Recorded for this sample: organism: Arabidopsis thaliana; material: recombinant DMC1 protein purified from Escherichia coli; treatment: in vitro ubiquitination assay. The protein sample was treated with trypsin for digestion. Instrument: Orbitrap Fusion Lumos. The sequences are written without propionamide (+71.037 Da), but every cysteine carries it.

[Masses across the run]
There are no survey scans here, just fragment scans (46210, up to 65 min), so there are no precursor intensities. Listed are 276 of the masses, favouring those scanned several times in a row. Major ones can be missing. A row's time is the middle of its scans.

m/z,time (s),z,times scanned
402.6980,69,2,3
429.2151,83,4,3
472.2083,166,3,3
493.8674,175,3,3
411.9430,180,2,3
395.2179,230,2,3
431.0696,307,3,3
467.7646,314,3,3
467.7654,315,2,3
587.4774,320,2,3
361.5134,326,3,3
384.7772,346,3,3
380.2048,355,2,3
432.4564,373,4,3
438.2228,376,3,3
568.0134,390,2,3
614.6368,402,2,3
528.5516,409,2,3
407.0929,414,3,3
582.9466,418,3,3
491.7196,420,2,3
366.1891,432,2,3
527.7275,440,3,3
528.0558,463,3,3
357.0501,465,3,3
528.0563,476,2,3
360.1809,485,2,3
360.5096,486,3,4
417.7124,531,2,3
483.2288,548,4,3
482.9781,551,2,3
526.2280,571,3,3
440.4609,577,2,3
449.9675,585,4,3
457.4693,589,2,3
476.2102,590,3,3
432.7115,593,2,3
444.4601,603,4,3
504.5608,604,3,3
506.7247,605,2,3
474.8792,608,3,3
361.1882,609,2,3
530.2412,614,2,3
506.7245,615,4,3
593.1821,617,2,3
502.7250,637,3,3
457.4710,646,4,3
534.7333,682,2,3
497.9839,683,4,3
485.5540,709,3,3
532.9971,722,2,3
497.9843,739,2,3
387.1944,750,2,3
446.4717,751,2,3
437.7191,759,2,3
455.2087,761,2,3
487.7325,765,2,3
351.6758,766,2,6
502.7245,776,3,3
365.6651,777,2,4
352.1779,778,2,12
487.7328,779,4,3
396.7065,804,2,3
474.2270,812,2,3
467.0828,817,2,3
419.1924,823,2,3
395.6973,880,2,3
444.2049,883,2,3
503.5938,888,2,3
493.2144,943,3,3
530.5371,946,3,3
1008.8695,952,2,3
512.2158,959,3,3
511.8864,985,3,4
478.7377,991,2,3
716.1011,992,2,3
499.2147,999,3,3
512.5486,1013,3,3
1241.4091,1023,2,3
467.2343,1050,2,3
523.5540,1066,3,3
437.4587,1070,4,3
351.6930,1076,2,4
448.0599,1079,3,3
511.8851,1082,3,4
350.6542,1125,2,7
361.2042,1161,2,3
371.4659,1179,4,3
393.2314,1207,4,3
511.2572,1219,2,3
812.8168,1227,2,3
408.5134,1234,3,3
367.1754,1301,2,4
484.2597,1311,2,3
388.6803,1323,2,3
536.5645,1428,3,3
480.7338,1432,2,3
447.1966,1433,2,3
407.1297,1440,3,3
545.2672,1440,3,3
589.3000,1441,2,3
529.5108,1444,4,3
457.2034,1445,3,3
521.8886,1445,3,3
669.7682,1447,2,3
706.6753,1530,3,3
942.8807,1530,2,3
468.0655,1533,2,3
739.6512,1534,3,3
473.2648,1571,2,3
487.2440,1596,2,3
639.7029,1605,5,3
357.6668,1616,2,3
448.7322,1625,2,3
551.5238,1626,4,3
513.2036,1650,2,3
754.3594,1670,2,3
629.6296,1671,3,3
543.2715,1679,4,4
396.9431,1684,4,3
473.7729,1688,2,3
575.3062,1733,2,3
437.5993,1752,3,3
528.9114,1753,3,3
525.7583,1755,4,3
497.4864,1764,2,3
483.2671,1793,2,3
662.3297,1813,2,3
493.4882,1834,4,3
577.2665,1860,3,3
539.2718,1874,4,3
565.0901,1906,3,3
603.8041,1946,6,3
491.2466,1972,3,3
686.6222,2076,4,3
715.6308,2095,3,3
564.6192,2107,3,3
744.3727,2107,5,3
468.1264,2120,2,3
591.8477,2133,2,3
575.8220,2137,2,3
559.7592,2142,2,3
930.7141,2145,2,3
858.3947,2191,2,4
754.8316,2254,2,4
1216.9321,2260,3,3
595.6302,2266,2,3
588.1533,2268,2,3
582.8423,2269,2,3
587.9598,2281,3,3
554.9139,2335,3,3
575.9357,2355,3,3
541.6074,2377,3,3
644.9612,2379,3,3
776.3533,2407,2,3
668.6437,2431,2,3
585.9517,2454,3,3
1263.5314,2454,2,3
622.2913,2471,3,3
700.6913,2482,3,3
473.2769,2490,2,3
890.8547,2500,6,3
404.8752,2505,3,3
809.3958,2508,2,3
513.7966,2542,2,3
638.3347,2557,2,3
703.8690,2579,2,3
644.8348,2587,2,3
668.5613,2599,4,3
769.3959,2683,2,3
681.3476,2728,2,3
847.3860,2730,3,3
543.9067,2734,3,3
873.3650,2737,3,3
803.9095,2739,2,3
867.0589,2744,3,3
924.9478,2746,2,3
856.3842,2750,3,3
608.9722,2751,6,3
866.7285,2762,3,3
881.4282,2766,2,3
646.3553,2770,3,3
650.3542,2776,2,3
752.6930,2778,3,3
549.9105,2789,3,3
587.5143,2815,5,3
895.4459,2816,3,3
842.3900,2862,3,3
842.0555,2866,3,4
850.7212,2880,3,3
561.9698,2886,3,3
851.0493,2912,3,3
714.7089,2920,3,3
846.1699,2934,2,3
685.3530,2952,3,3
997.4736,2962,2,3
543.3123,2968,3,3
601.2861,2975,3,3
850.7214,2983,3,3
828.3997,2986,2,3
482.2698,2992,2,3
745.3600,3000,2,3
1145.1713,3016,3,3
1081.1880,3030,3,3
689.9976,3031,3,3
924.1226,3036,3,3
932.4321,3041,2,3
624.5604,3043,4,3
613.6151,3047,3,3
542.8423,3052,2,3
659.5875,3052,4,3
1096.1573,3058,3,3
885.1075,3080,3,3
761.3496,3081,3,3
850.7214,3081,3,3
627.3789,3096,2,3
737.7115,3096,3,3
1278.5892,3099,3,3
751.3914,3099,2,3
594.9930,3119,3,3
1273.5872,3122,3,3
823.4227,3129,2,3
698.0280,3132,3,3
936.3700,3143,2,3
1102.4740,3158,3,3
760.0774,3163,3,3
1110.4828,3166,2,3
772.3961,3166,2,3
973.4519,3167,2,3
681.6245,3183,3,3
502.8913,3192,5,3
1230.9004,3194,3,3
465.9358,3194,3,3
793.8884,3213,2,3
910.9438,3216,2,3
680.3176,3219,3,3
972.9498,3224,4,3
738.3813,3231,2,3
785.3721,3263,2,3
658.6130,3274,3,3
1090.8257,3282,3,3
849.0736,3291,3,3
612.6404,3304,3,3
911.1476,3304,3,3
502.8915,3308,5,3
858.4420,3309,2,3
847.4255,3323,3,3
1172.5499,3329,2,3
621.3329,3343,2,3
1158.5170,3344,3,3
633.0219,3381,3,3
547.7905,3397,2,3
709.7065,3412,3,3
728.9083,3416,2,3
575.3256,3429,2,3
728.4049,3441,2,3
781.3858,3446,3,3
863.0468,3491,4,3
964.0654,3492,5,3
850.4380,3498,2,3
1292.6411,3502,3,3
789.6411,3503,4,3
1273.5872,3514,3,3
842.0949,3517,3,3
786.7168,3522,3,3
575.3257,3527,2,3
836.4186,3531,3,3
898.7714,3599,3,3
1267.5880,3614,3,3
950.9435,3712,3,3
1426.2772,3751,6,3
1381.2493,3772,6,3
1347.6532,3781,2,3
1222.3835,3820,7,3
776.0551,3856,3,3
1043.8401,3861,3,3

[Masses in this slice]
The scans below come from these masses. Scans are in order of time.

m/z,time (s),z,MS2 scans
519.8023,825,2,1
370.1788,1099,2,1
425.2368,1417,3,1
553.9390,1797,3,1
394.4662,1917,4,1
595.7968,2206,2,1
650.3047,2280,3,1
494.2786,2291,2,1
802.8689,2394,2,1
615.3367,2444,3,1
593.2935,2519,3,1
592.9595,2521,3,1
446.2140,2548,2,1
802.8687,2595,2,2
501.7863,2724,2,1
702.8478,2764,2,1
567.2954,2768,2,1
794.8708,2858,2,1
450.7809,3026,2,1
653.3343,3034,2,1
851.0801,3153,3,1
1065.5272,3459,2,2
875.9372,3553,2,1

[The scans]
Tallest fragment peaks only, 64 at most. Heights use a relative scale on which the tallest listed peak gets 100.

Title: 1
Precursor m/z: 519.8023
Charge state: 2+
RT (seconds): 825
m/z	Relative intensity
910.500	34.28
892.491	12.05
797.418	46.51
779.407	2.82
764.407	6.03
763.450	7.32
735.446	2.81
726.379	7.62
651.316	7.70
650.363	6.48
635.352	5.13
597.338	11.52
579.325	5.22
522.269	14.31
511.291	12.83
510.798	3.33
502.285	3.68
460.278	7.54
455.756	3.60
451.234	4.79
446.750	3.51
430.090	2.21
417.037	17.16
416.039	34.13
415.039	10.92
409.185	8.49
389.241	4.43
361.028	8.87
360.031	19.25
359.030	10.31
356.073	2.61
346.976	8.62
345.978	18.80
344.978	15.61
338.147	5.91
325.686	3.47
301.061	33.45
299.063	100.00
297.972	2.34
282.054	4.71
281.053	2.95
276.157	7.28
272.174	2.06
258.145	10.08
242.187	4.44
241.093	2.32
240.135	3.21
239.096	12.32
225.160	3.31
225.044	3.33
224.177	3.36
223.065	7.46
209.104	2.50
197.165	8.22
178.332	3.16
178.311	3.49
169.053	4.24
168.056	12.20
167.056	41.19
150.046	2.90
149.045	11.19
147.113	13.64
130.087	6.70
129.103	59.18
Assignments: {"y1-H2O": 129.103, "y1-NH3": 130.087, "y1": 147.113, "b2-H2O": 224.177, "b2-NH3": 225.160, "b2": 242.187, "y2-H2O": 258.145, "y2": 276.157, "b6++": 325.686, "internal-AEH": 338.147, "y3": 389.241, "internal-AEHA": 409.185, "b8++": 446.750, "internal-LAEH": 451.234, "y8++": 455.756, "y4": 460.278, "precursor-H2O++": 510.798, "precursor-NH3++": 511.291, "b5": 579.325, "y5": 597.338, "b6": 650.363, "y6": 726.379, "b7": 763.450, "y7-H2O": 779.407, "y7": 797.418, "b8": 892.491, "y8": 910.500}
Peptide: KLAEHALEK
Conf.: 99%

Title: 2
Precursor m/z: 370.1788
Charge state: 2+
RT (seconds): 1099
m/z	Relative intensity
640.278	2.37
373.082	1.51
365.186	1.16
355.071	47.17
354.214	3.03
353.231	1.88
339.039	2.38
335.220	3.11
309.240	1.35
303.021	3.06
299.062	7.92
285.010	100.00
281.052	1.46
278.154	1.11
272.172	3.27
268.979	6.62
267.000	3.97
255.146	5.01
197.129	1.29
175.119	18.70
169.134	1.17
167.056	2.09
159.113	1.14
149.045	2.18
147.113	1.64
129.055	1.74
Assignments: {"y1": 147.113, "a2": 159.113, "y2": 278.154, "y3": 365.186, "y6": 640.278}
Peptide: VSGMSMK
Conf.: 90%

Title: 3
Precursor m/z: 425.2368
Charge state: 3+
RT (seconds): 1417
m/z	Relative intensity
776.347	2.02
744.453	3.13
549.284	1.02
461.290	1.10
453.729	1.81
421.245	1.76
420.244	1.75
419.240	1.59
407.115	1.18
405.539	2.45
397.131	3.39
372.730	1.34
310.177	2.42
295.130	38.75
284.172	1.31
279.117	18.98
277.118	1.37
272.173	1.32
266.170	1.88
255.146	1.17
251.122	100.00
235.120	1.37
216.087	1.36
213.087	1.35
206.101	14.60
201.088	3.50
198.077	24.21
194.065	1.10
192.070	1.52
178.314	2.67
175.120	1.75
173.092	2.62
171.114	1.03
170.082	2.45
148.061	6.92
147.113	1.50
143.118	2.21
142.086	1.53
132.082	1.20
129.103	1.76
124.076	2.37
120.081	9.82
Assignments: {"y1-H2O": 129.103, "a2": 143.118, "y1": 147.113, "b2": 171.114, "y2": 284.172, "y6++": 372.730, "y6": 744.453}
Peptide: VAEETPHLIHK
Conf.: 40%

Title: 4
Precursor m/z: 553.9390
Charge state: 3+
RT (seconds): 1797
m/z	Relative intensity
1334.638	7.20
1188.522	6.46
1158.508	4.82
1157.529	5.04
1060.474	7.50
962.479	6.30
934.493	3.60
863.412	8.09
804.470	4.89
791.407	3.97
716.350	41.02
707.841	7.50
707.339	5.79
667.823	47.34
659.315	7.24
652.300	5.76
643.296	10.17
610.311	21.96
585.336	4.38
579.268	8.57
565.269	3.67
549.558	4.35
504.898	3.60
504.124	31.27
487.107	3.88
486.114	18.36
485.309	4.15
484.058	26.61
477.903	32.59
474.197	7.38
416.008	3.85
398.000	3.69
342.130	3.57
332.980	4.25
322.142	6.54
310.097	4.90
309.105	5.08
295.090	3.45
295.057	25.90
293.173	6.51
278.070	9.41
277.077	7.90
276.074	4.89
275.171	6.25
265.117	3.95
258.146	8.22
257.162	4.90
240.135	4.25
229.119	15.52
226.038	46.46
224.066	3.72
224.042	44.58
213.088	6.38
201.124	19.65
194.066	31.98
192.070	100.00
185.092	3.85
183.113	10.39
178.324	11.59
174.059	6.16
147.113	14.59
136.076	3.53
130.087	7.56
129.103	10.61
Assignments: {"y1-H2O": 129.103, "y1-NH3": 130.087, "Imm-Y": 136.076, "y1": 147.113, "a2": 201.124, "b2": 229.119, "y2-H2O": 257.162, "y2-NH3": 258.146, "y2": 275.171, "y12+++": 477.903, "y4": 485.309, "y10++": 610.311, "y11-NH3++": 659.315, "y11++": 667.823, "y12-H2O++": 707.339, "y12-NH3++": 707.841, "y12++": 716.350, "y6": 804.470, "y11": 1334.638}
Peptide: IDPN(+0.98)GENDRYPLQK
Conf.: 99%

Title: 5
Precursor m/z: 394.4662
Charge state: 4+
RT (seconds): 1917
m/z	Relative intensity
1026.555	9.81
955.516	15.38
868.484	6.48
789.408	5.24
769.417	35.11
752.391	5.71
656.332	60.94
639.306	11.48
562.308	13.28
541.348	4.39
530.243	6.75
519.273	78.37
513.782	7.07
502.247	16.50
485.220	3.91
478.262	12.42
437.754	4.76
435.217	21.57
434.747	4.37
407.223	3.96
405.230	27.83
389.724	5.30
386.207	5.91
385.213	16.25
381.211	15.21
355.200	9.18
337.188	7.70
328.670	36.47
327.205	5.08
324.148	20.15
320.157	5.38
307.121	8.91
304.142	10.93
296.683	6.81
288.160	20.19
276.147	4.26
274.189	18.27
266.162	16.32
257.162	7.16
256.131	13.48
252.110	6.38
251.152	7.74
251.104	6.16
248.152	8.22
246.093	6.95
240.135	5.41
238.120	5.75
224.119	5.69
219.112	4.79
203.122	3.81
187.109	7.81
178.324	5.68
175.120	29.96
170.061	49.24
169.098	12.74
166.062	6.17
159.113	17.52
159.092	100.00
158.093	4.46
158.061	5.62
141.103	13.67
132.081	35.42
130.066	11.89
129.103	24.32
Assignments: {"internal-PA-CO": 141.103, "y1-NH3": 158.093, "Imm-W": 159.092, "internal-SV-CO": 159.113, "internal-PA": 169.098, "y1": 175.120, "internal-SV": 187.109, "internal-PAS-H2O": 238.120, "internal-NM": 246.093, "internal-LH": 251.152, "internal-HN": 252.110, "internal-PAS": 256.131, "y2-NH3": 257.162, "internal-HK": 266.162, "y2": 274.189, "y5-NH3++": 320.157, "b2": 324.148, "y5++": 328.670, "internal-PASV": 355.200, "y6++": 385.213, "y3": 405.230, "y7++": 434.747, "b3-NH3": 435.217, "y8++": 478.262, "y4-NH3": 502.247, "y9++": 513.782, "y4": 519.273, "y10++": 562.308, "y5-NH3": 639.306, "y5": 656.332, "y6-NH3": 752.391, "y6": 769.417, "b7-NH3": 789.408, "y7": 868.484, "y8": 955.516, "y9": 1026.555}
Peptide: WHKPASVLHNMVR
Conf.: 99%

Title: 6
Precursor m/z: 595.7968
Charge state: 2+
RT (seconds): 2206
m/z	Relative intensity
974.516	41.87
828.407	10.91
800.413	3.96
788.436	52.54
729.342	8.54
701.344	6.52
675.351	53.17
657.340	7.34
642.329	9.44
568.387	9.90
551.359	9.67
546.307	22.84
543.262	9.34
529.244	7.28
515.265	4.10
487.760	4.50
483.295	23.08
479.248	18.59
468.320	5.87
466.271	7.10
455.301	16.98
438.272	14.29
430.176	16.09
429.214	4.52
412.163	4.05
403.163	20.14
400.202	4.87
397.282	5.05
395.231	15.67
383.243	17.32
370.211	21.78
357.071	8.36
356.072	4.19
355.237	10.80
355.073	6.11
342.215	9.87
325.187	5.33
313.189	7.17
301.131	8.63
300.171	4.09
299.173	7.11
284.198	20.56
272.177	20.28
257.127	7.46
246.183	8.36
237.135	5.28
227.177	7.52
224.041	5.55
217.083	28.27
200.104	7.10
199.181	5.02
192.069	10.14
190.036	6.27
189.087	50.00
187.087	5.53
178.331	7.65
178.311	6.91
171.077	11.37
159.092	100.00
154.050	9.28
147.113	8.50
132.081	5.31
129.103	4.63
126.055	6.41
Assignments: {"y1-H2O": 129.103, "y1": 147.113, "Imm-W": 159.092, "a2": 189.087, "b2": 217.083, "internal-HV": 237.135, "y2": 246.183, "internal-WI-CO": 272.177, "internal-WI": 300.171, "internal-YH": 301.131, "y3": 383.243, "internal-YHV": 400.202, "b3": 403.163, "internal-EYH-H2O": 412.163, "internal-EWI": 429.214, "internal-EYH": 430.176, "y7-NH3++": 479.248, "y7++": 487.760, "internal-EYHV": 529.244, "internal-IEYH": 543.262, "y4": 546.307, "y5-H2O": 657.340, "y5": 675.351, "y6": 788.436, "y7": 974.516}
Peptide: SEWIEYHVK
Conf.: 99%

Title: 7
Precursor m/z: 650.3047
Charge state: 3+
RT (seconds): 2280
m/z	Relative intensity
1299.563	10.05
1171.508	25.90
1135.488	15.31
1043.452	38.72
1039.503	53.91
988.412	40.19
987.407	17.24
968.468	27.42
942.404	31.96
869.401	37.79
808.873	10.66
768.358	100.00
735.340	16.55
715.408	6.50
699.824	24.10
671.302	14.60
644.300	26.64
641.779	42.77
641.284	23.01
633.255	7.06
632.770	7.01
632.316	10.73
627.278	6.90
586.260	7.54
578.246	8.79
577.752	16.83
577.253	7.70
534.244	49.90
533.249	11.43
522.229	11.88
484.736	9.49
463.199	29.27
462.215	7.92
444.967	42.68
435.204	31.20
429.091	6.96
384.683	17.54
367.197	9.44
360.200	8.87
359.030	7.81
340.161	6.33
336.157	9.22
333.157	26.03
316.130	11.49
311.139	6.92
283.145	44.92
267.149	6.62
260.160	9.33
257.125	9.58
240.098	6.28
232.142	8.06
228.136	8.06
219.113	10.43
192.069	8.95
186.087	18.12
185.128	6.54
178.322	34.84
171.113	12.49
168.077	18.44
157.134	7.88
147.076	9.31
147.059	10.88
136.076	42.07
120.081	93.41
Assignments: {"Imm-F": 120.081, "b2-H2O": 168.077, "internal-AV": 171.113, "b2": 186.087, "internal-FA": 219.113, "internal-VQ": 228.136, "y2": 232.142, "internal-QQ": 257.125, "b3-NH3": 316.130, "b3": 333.157, "y5++": 336.157, "y3": 360.200, "y6++": 384.683, "b4-H2O": 462.215, "b4-NH3": 463.199, "y8++": 522.229, "b5-H2O": 533.249, "y4": 534.244, "y9-H2O++": 577.253, "y9-NH3++": 577.752, "y9++": 586.260, "b6-H2O": 632.316, "y10-H2O++": 641.284, "y10-NH3++": 641.779, "precursor-H2O+++": 644.300, "y5": 671.302, "y11++": 699.824, "y12++": 735.340, "y6": 768.358, "y13++": 808.873, "y7": 942.404, "y8": 1043.452, "y9": 1171.508, "y10": 1299.563}
Peptide: QGFFAVQQTCPHCQGR
Conf.: 99%

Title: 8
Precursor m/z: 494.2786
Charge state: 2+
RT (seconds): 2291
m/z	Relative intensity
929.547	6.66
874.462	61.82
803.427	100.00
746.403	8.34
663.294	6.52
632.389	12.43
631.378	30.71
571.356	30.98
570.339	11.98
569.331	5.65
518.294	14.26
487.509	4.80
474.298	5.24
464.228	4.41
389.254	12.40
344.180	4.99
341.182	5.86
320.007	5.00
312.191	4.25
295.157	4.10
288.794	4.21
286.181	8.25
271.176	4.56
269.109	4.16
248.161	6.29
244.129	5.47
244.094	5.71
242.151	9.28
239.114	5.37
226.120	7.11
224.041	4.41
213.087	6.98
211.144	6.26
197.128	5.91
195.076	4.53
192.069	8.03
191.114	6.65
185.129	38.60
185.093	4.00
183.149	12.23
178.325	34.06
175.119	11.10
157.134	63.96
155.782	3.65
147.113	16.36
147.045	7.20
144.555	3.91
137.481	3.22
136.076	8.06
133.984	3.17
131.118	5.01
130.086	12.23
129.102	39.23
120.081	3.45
Assignments: {"a2": 157.134, "y1": 175.119, "b2": 185.129, "b3": 242.151, "internal-AGD": 244.094, "y2-NH3": 271.176, "internal-LET": 344.180, "y3": 389.254, "y4": 518.294, "y5": 631.378, "y6": 746.403, "y7": 803.427, "y8": 874.462}
Peptide: LAGDLETLR
Conf.: 99%

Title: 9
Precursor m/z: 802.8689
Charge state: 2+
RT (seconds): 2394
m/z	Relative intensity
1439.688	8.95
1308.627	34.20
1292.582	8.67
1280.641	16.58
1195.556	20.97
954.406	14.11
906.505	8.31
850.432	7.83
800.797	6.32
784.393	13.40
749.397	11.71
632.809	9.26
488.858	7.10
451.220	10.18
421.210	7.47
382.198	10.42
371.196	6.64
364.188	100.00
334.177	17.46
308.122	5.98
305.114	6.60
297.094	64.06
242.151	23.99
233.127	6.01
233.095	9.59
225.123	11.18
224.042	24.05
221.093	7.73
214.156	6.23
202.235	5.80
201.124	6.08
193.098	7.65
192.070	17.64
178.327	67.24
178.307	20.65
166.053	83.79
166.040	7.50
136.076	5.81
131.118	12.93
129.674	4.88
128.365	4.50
Assignments: {"y1": 166.053, "a2": 214.156, "b2-NH3": 225.123, "y2-CH4SO": 233.095, "b2": 242.151, "y2": 297.094, "b3": 371.196, "b7": 749.397, "b11": 1195.556, "b13": 1439.688}
Peptide: LQEAGIHTCNGLMM(+15.99)
Conf.: 95%

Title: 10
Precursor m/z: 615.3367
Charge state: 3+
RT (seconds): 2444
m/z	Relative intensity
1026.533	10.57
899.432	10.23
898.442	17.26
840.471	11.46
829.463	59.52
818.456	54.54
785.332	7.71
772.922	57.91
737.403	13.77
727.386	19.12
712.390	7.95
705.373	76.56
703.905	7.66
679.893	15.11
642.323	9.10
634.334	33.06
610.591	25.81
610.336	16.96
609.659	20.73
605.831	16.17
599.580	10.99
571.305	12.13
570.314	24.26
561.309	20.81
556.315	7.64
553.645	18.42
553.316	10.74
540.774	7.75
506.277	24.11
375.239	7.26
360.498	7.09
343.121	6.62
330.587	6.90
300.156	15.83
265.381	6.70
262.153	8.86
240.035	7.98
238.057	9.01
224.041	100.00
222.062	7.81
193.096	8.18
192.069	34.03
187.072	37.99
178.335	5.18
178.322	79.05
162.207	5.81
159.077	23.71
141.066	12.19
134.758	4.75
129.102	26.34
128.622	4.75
Assignments: {"a2": 159.077, "b2": 187.072, "y2": 262.153, "b3": 300.156, "y3": 375.239, "y4": 506.277, "b10-H2O++": 561.309, "b10++": 570.314, "b11++": 605.831, "precursor-NH3+++": 609.659, "y5": 634.334, "b6": 642.323, "y11++": 679.893, "y6": 705.373, "y12++": 737.403, "y13++": 772.922, "y7": 818.456, "y14++": 829.463, "b8": 898.442, "b9": 1026.533}
Peptide: GELADRQQKLAQMLSR
Conf.: 99%

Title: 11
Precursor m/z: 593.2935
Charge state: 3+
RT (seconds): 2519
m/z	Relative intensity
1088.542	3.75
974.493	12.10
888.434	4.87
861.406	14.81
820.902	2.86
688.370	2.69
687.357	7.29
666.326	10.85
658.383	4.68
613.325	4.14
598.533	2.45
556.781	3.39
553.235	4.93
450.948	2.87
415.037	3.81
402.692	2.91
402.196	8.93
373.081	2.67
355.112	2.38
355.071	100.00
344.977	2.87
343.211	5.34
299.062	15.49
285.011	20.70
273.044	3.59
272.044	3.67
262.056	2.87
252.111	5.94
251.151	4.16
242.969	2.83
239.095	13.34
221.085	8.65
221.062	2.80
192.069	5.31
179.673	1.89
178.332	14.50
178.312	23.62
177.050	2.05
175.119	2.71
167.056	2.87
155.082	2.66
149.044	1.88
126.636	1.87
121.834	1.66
Assignments: {"y1": 175.119, "b2": 252.111, "y3": 343.211, "b7++": 402.196, "b5": 553.235, "b6": 666.326, "y6": 687.357, "y7": 861.406, "y8": 974.493}
Peptide: HNVSDLHLCSAWPAR isolated at M+1
Conf.: 99%

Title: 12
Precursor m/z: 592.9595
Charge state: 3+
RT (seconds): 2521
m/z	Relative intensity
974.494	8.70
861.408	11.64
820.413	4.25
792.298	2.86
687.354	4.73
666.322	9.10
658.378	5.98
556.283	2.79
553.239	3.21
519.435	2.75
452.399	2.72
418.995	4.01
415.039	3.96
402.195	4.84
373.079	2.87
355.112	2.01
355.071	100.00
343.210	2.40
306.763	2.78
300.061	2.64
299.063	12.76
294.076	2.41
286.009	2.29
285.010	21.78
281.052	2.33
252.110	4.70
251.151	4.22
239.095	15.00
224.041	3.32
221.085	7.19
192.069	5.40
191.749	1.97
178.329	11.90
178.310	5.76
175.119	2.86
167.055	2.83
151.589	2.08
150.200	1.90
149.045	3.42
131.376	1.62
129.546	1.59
Assignments: {"y1": 175.119, "b2": 252.110, "y3": 343.210, "b7++": 402.195, "b5": 553.239, "y9++": 556.283, "b6": 666.322, "y6": 687.354, "y14++": 820.413, "y7": 861.408, "y8": 974.494}
Peptide: HNVSDLHLCSAWPAR
Conf.: 99%

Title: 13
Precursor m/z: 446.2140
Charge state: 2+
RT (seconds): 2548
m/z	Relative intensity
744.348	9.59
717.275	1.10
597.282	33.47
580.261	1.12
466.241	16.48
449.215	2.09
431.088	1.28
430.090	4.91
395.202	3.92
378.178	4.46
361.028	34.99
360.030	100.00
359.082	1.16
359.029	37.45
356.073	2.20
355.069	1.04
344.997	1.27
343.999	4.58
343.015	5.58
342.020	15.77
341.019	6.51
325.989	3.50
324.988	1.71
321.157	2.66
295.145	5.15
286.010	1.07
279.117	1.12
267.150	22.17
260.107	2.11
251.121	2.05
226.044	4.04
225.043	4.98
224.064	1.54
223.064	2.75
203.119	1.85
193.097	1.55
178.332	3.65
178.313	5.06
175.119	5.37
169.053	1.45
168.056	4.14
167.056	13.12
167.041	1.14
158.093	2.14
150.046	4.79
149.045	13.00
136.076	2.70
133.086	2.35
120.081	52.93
Assignments: {"Imm-F": 120.081, "Imm-Y": 136.076, "y1-NH3": 158.093, "y1": 175.119, "internal-MAG": 260.107, "a2": 267.150, "b2": 295.145, "y2-NH3": 321.157, "y3-NH3": 378.178, "y3": 395.202, "y4-NH3": 449.215, "y4": 466.241, "y5-NH3": 580.261, "y5": 597.282, "y6": 744.348}
Peptide: FFMAGYR
Conf.: 99%

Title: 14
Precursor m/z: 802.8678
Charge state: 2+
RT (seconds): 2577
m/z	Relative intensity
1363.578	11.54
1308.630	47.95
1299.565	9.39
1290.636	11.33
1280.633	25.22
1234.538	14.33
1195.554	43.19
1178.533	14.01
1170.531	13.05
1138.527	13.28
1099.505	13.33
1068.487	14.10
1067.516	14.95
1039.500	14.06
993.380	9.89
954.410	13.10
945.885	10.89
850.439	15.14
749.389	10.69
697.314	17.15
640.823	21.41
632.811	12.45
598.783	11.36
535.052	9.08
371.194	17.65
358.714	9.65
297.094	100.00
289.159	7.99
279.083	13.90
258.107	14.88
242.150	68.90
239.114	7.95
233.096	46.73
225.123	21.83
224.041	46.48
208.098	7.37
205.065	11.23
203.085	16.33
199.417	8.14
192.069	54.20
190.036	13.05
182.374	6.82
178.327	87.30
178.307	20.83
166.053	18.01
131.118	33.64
The same precursor as scan 9, but 3 min later. Recurring here: that scan's b2, b3, b7, b11, y1 and y2.
Assignments: {"y1": 166.053, "b2-NH3": 225.123, "y2-CH4SO": 233.096, "internal-HT": 239.114, "b2": 242.150, "internal-QE": 258.107, "y2-H2O": 279.083, "y2": 297.094, "b3": 371.194, "b7": 749.389, "b8": 850.439, "y8": 993.380, "y10-CH4SO": 1099.505, "b10": 1138.527, "y11-CH4SO": 1170.531, "b11-NH3": 1178.533, "b11": 1195.554, "y11": 1234.538, "a12": 1280.633, "b12-H2O": 1290.636, "b12": 1308.630, "y12": 1363.578}
Peptide: LQEAGIHTCNGLMM(+15.99)
Conf.: 80%
Alternatives: LQEAGIHTCNGLM(+15.99)M [15%]
The site of the modification is ambiguous.

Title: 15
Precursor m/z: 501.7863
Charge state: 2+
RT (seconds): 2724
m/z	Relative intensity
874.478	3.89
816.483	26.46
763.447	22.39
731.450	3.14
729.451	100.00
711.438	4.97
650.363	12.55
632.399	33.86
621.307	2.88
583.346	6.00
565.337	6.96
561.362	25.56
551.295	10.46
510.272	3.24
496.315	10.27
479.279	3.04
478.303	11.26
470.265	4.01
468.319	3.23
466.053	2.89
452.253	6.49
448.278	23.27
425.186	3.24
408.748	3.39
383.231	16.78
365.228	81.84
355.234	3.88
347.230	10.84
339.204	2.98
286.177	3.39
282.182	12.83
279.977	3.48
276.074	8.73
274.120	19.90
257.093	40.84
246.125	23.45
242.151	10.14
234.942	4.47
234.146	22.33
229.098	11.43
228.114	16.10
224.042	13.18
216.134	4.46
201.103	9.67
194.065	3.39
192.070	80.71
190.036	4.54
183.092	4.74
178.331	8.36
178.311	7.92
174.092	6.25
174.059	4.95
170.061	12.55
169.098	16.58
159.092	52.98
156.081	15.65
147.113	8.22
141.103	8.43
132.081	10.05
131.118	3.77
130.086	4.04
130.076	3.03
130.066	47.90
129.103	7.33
Assignments: {"y1-H2O": 129.103, "y1-NH3": 130.086, "internal-PA-CO": 141.103, "y1": 147.113, "Imm-W": 159.092, "internal-PA": 169.098, "y2-H2O": 216.134, "y2": 234.146, "a2": 246.125, "b2": 274.120, "internal-PAL": 282.182, "internal-ALT": 286.177, "y3": 347.230, "y7++": 365.228, "internal-PALT": 383.231, "y8++": 408.748, "y4": 448.278, "internal-PALTI": 496.315, "y5": 561.362, "internal-PALTIS": 583.346, "y6": 632.399, "y7-H2O": 711.438, "y7": 729.451, "y8": 816.483}
Peptide: WSPALTISK
Conf.: 99%

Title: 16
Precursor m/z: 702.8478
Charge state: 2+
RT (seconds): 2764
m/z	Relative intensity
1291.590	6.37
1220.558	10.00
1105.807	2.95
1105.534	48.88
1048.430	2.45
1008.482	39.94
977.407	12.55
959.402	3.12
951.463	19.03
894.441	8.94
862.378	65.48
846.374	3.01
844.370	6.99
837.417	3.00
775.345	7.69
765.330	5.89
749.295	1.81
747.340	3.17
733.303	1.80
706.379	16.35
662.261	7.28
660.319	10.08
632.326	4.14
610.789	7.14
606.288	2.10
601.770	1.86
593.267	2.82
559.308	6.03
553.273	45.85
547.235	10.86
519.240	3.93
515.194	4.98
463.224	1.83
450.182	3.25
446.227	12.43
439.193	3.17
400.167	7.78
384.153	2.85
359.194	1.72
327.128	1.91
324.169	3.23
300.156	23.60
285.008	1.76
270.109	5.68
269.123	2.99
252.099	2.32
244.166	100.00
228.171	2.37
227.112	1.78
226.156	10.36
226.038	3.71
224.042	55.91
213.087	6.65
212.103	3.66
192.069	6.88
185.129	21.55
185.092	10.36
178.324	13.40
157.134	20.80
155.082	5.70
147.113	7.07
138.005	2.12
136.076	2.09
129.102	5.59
Assignments: {"y1-H2O": 129.102, "y1": 147.113, "internal-PG": 155.082, "a2": 157.134, "internal-DP-CO": 185.092, "b2": 185.129, "internal-PGG": 212.103, "internal-DP": 213.087, "y2-H2O": 226.156, "y2": 244.166, "internal-PGGG": 269.123, "internal-DPG": 270.109, "b3": 300.156, "internal-DPGG": 327.128, "y3": 359.194, "internal-PGGGM": 400.167, "y4": 446.227, "internal-PGGGMF": 547.235, "y11++": 553.273, "y5": 559.308, "y12++": 610.789, "y6": 706.379, "y7": 837.417, "b9": 846.374, "y8": 894.441, "y9": 951.463, "y10": 1008.482, "y11": 1105.534, "y12": 1220.558, "y13": 1291.590}
Peptide: IADPGGGMFISDPK
Conf.: 99%

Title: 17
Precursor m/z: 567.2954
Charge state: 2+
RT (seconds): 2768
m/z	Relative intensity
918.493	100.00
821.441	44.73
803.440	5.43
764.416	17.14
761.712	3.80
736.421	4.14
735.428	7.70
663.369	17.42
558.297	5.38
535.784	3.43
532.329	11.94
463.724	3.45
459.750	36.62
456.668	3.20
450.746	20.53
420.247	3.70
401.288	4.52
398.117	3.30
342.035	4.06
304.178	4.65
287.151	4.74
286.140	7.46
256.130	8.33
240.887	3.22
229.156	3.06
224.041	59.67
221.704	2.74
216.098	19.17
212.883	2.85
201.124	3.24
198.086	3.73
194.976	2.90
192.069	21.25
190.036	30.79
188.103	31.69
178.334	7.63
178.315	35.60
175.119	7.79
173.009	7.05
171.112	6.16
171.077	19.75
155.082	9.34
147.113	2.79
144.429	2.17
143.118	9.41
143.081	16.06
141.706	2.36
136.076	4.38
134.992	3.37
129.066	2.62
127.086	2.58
Assignments: {"internal-PG-CO": 127.086, "internal-PG": 155.082, "y1": 175.119, "a2": 188.103, "b2-H2O": 198.086, "b2": 216.098, "internal-TPG": 256.130, "y3": 401.288, "y8-H2O++": 450.746, "y8++": 459.750, "y4": 532.329, "y5": 663.369, "y6": 764.416, "y7": 821.441, "y8": 918.493}
Peptide: NTPGTMMILR
Conf.: 99%

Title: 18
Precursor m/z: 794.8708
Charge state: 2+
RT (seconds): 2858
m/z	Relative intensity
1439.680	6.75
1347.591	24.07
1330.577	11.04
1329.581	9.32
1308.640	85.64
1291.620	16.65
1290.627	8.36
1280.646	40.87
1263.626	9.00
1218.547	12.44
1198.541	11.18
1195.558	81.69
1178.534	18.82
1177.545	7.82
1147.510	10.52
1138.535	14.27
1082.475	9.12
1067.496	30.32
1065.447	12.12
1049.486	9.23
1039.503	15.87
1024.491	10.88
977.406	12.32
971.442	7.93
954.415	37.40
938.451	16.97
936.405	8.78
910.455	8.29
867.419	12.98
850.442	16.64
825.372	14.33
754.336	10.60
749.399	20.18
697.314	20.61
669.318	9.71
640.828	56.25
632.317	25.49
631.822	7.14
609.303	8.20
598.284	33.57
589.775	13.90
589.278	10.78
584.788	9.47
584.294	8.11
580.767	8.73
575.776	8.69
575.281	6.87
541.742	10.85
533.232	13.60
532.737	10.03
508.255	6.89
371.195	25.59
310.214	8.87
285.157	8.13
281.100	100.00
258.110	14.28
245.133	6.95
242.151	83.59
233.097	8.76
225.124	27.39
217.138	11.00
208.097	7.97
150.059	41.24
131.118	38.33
Against scan 9, this peptide measures about 16.00 Da lighter. The peaks in common include that scan's b2, b3, b7, b11 and b13. Moved by the same mass: that scan's y1 to 150.059, y2 to 281.100.
Assignments: {"y1": 150.059, "internal-LM-CO": 217.138, "b2-NH3": 225.124, "b2": 242.151, "internal-LM": 245.133, "internal-QE": 258.110, "y2": 281.100, "internal-NGL": 285.157, "b3": 371.195, "b11-H2O++": 589.278, "b11-NH3++": 589.775, "b11++": 598.284, "b7": 749.399, "b8": 850.442, "y8": 977.406, "b9": 1024.491, "b10": 1138.535, "y10": 1147.510, "b11-H2O": 1177.545, "b11-NH3": 1178.534, "b11": 1195.558, "y11": 1218.547, "a12": 1280.646, "b12-H2O": 1290.627, "b12-NH3": 1291.620, "b12": 1308.640, "y12-H2O": 1329.581, "y12-H2O isotope": 1330.577, "y12": 1347.591, "b13": 1439.680}
Peptide: LQEAGIHTCNGLMM
Conf.: 99%

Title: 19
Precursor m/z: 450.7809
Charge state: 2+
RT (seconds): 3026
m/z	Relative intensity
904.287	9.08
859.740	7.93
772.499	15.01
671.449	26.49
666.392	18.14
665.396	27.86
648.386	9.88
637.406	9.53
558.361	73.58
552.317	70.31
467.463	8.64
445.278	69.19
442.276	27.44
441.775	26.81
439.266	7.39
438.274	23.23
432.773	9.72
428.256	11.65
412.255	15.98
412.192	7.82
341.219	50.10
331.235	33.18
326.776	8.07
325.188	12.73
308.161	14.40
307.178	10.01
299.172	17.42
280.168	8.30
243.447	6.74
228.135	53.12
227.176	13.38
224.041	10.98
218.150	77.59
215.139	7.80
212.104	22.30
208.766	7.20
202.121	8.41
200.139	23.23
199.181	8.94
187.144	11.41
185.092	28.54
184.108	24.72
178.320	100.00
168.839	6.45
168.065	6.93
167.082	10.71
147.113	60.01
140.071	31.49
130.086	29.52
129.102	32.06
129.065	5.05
Assignments: {"y1-H2O": 129.102, "y1-NH3": 130.086, "y1": 147.113, "internal-TL-CO": 187.144, "internal-LL-CO": 199.181, "y2-H2O": 200.139, "a2": 202.121, "b2-H2O": 212.104, "internal-TL": 215.139, "y2": 218.150, "internal-LL": 227.176, "internal-LN": 228.135, "internal-NLA": 299.172, "b3-H2O": 325.188, "y3": 331.235, "internal-LLN": 341.219, "internal-LNLA": 412.255, "y4-NH3": 428.256, "b4-H2O": 438.274, "precursor-H2O++": 441.775, "precursor-H2O++ isotope": 442.276, "y4": 445.278, "b5-H2O": 552.317, "y5": 558.361, "b6-H2O": 665.396, "b6-NH3": 666.392, "y6": 671.449, "y7": 772.499}
Peptide: QTLLNLAK
Conf.: 99%

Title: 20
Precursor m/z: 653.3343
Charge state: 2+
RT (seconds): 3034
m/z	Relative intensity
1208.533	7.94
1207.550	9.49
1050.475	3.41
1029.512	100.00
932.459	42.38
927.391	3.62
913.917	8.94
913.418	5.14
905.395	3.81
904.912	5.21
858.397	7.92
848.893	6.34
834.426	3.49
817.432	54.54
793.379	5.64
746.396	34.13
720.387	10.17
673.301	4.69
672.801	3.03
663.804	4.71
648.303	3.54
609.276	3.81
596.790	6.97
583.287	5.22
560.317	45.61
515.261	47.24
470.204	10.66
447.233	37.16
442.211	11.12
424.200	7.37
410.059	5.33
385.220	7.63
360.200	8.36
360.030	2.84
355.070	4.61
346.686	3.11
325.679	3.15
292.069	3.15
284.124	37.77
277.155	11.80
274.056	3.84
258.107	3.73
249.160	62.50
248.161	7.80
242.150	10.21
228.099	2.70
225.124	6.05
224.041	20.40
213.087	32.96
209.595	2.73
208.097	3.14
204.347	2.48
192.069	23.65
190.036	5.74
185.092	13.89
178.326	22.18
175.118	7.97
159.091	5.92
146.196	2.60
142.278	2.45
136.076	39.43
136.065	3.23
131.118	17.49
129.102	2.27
Assignments: {"Imm-Y": 136.076, "Imm-W": 159.091, "y1": 175.118, "internal-PD-CO": 185.092, "internal-PD": 213.087, "a2": 249.160, "b2": 277.155, "internal-PDA": 284.124, "y3": 360.200, "y4": 447.233, "internal-PDAW": 470.204, "y9++": 515.261, "y5": 560.317, "internal-PDAWL": 583.287, "y10++": 596.790, "y6": 746.396, "y7": 817.432, "y8": 932.459, "y9": 1029.512}
Peptide: LYPDAWLSGQR
Conf.: 99%

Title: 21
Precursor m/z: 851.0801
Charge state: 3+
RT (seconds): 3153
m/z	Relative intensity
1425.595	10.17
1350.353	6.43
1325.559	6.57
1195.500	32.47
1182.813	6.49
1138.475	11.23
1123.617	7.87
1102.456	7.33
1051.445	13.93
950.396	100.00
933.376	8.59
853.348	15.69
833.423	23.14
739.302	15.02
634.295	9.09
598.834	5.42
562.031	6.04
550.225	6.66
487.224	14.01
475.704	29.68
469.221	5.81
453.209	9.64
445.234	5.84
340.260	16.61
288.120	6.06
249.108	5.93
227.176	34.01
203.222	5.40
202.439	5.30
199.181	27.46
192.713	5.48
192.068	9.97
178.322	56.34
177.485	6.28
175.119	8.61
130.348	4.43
Assignments: {"y1": 175.119, "a2": 199.181, "b2": 227.176, "internal-TEG": 288.120, "b3": 340.260, "y3": 453.209, "y8++": 475.704, "y4-H2O": 550.225, "y6": 739.302, "y7": 853.348, "y8-NH3": 933.376, "y8": 950.396, "y9": 1051.445, "y10": 1138.475, "y11": 1195.500, "y13": 1425.595}
Peptide: IILMQAANTGLTEGSTPNGNDYDR
Conf.: 90%

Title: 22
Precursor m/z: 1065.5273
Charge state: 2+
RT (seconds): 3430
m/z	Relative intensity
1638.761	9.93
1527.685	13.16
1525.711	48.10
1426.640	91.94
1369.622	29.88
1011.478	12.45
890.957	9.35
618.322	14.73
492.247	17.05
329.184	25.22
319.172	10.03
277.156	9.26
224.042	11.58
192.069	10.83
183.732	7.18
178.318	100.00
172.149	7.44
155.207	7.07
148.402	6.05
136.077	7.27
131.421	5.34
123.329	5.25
Assignments: {"Imm-Y": 136.077, "internal-YL": 277.156, "y3": 319.172, "b3": 329.184, "b4": 492.247, "y6": 618.322, "y9": 1011.478, "y13": 1369.622, "y14": 1426.640, "y15": 1525.711}
Peptide: SLQYLVGGSVDYTEGLEGSR
Conf.: 90%

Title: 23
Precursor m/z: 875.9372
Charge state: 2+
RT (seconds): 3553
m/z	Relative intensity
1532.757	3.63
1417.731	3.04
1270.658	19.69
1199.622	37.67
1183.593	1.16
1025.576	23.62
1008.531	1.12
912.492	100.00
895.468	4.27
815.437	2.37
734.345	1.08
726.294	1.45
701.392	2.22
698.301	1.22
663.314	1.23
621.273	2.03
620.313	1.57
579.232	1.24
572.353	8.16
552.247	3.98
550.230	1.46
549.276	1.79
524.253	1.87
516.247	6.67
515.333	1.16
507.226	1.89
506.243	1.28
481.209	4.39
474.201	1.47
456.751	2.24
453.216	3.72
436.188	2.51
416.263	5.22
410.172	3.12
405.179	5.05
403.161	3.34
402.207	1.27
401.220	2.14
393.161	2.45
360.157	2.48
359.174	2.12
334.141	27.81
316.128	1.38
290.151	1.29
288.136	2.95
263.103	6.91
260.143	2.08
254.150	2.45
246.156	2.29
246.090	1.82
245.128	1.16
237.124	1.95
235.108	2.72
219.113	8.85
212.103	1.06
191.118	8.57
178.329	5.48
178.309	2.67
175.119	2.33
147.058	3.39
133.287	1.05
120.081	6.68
Assignments: {"Imm-F": 120.081, "y1": 175.119, "a2": 191.118, "internal-PN": 212.103, "b2": 219.113, "internal-FD-CO": 235.108, "internal-AC": 246.090, "y2": 246.156, "internal-CL-CO": 260.143, "internal-FD": 263.103, "internal-CL": 288.136, "b3-H2O": 316.128, "b3": 334.141, "internal-ACL": 359.174, "internal-FAC": 393.161, "internal-FDF": 410.172, "y4": 416.263, "a4": 453.216, "y9++": 456.751, "b4": 481.209, "internal-FACL": 506.243, "y5": 515.333, "a5": 524.253, "b5": 552.247, "y6": 572.353, "a6": 698.301, "y7": 701.392, "b6": 726.294, "y8": 815.437, "y9-NH3": 895.468, "y9": 912.492, "y10": 1025.576, "y11": 1199.622, "y12": 1270.658, "y13": 1417.731, "y14": 1532.757}
Peptide: AFDFACLPNEGVGLAR
Conf.: 99%

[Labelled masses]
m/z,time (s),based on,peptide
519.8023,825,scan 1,KLAEHALEK
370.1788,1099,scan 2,VSGMSMK
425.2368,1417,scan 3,VAEETPHLIHK (only a guess)
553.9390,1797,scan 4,IDPN(+0.98)GENDRYPLQK
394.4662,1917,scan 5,WHKPASVLHNMVR
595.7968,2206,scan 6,SEWIEYHVK
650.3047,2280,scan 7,QGFFAVQQTCPHCQGR
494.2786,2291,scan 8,LAGDLETLR
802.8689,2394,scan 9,LQEAGIHTCNGLMM(+15.99)
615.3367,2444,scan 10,GELADRQQKLAQMLSR
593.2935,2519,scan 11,HNVSDLHLCSAWPAR isolated at M+1
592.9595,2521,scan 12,HNVSDLHLCSAWPAR
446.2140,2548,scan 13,FFMAGYR
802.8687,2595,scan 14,LQEAGIHTCNGLMM(+15.99) (site uncertain)
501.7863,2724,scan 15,WSPALTISK
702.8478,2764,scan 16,IADPGGGMFISDPK
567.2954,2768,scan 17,NTPGTMMILR
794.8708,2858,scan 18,LQEAGIHTCNGLMM
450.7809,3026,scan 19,QTLLNLAK
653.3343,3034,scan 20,LYPDAWLSGQR
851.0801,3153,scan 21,IILMQAANTGLTEGSTPNGNDYDR
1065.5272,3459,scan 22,SLQYLVGGSVDYTEGLEGSR
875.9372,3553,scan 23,AFDFACLPNEGVGLAR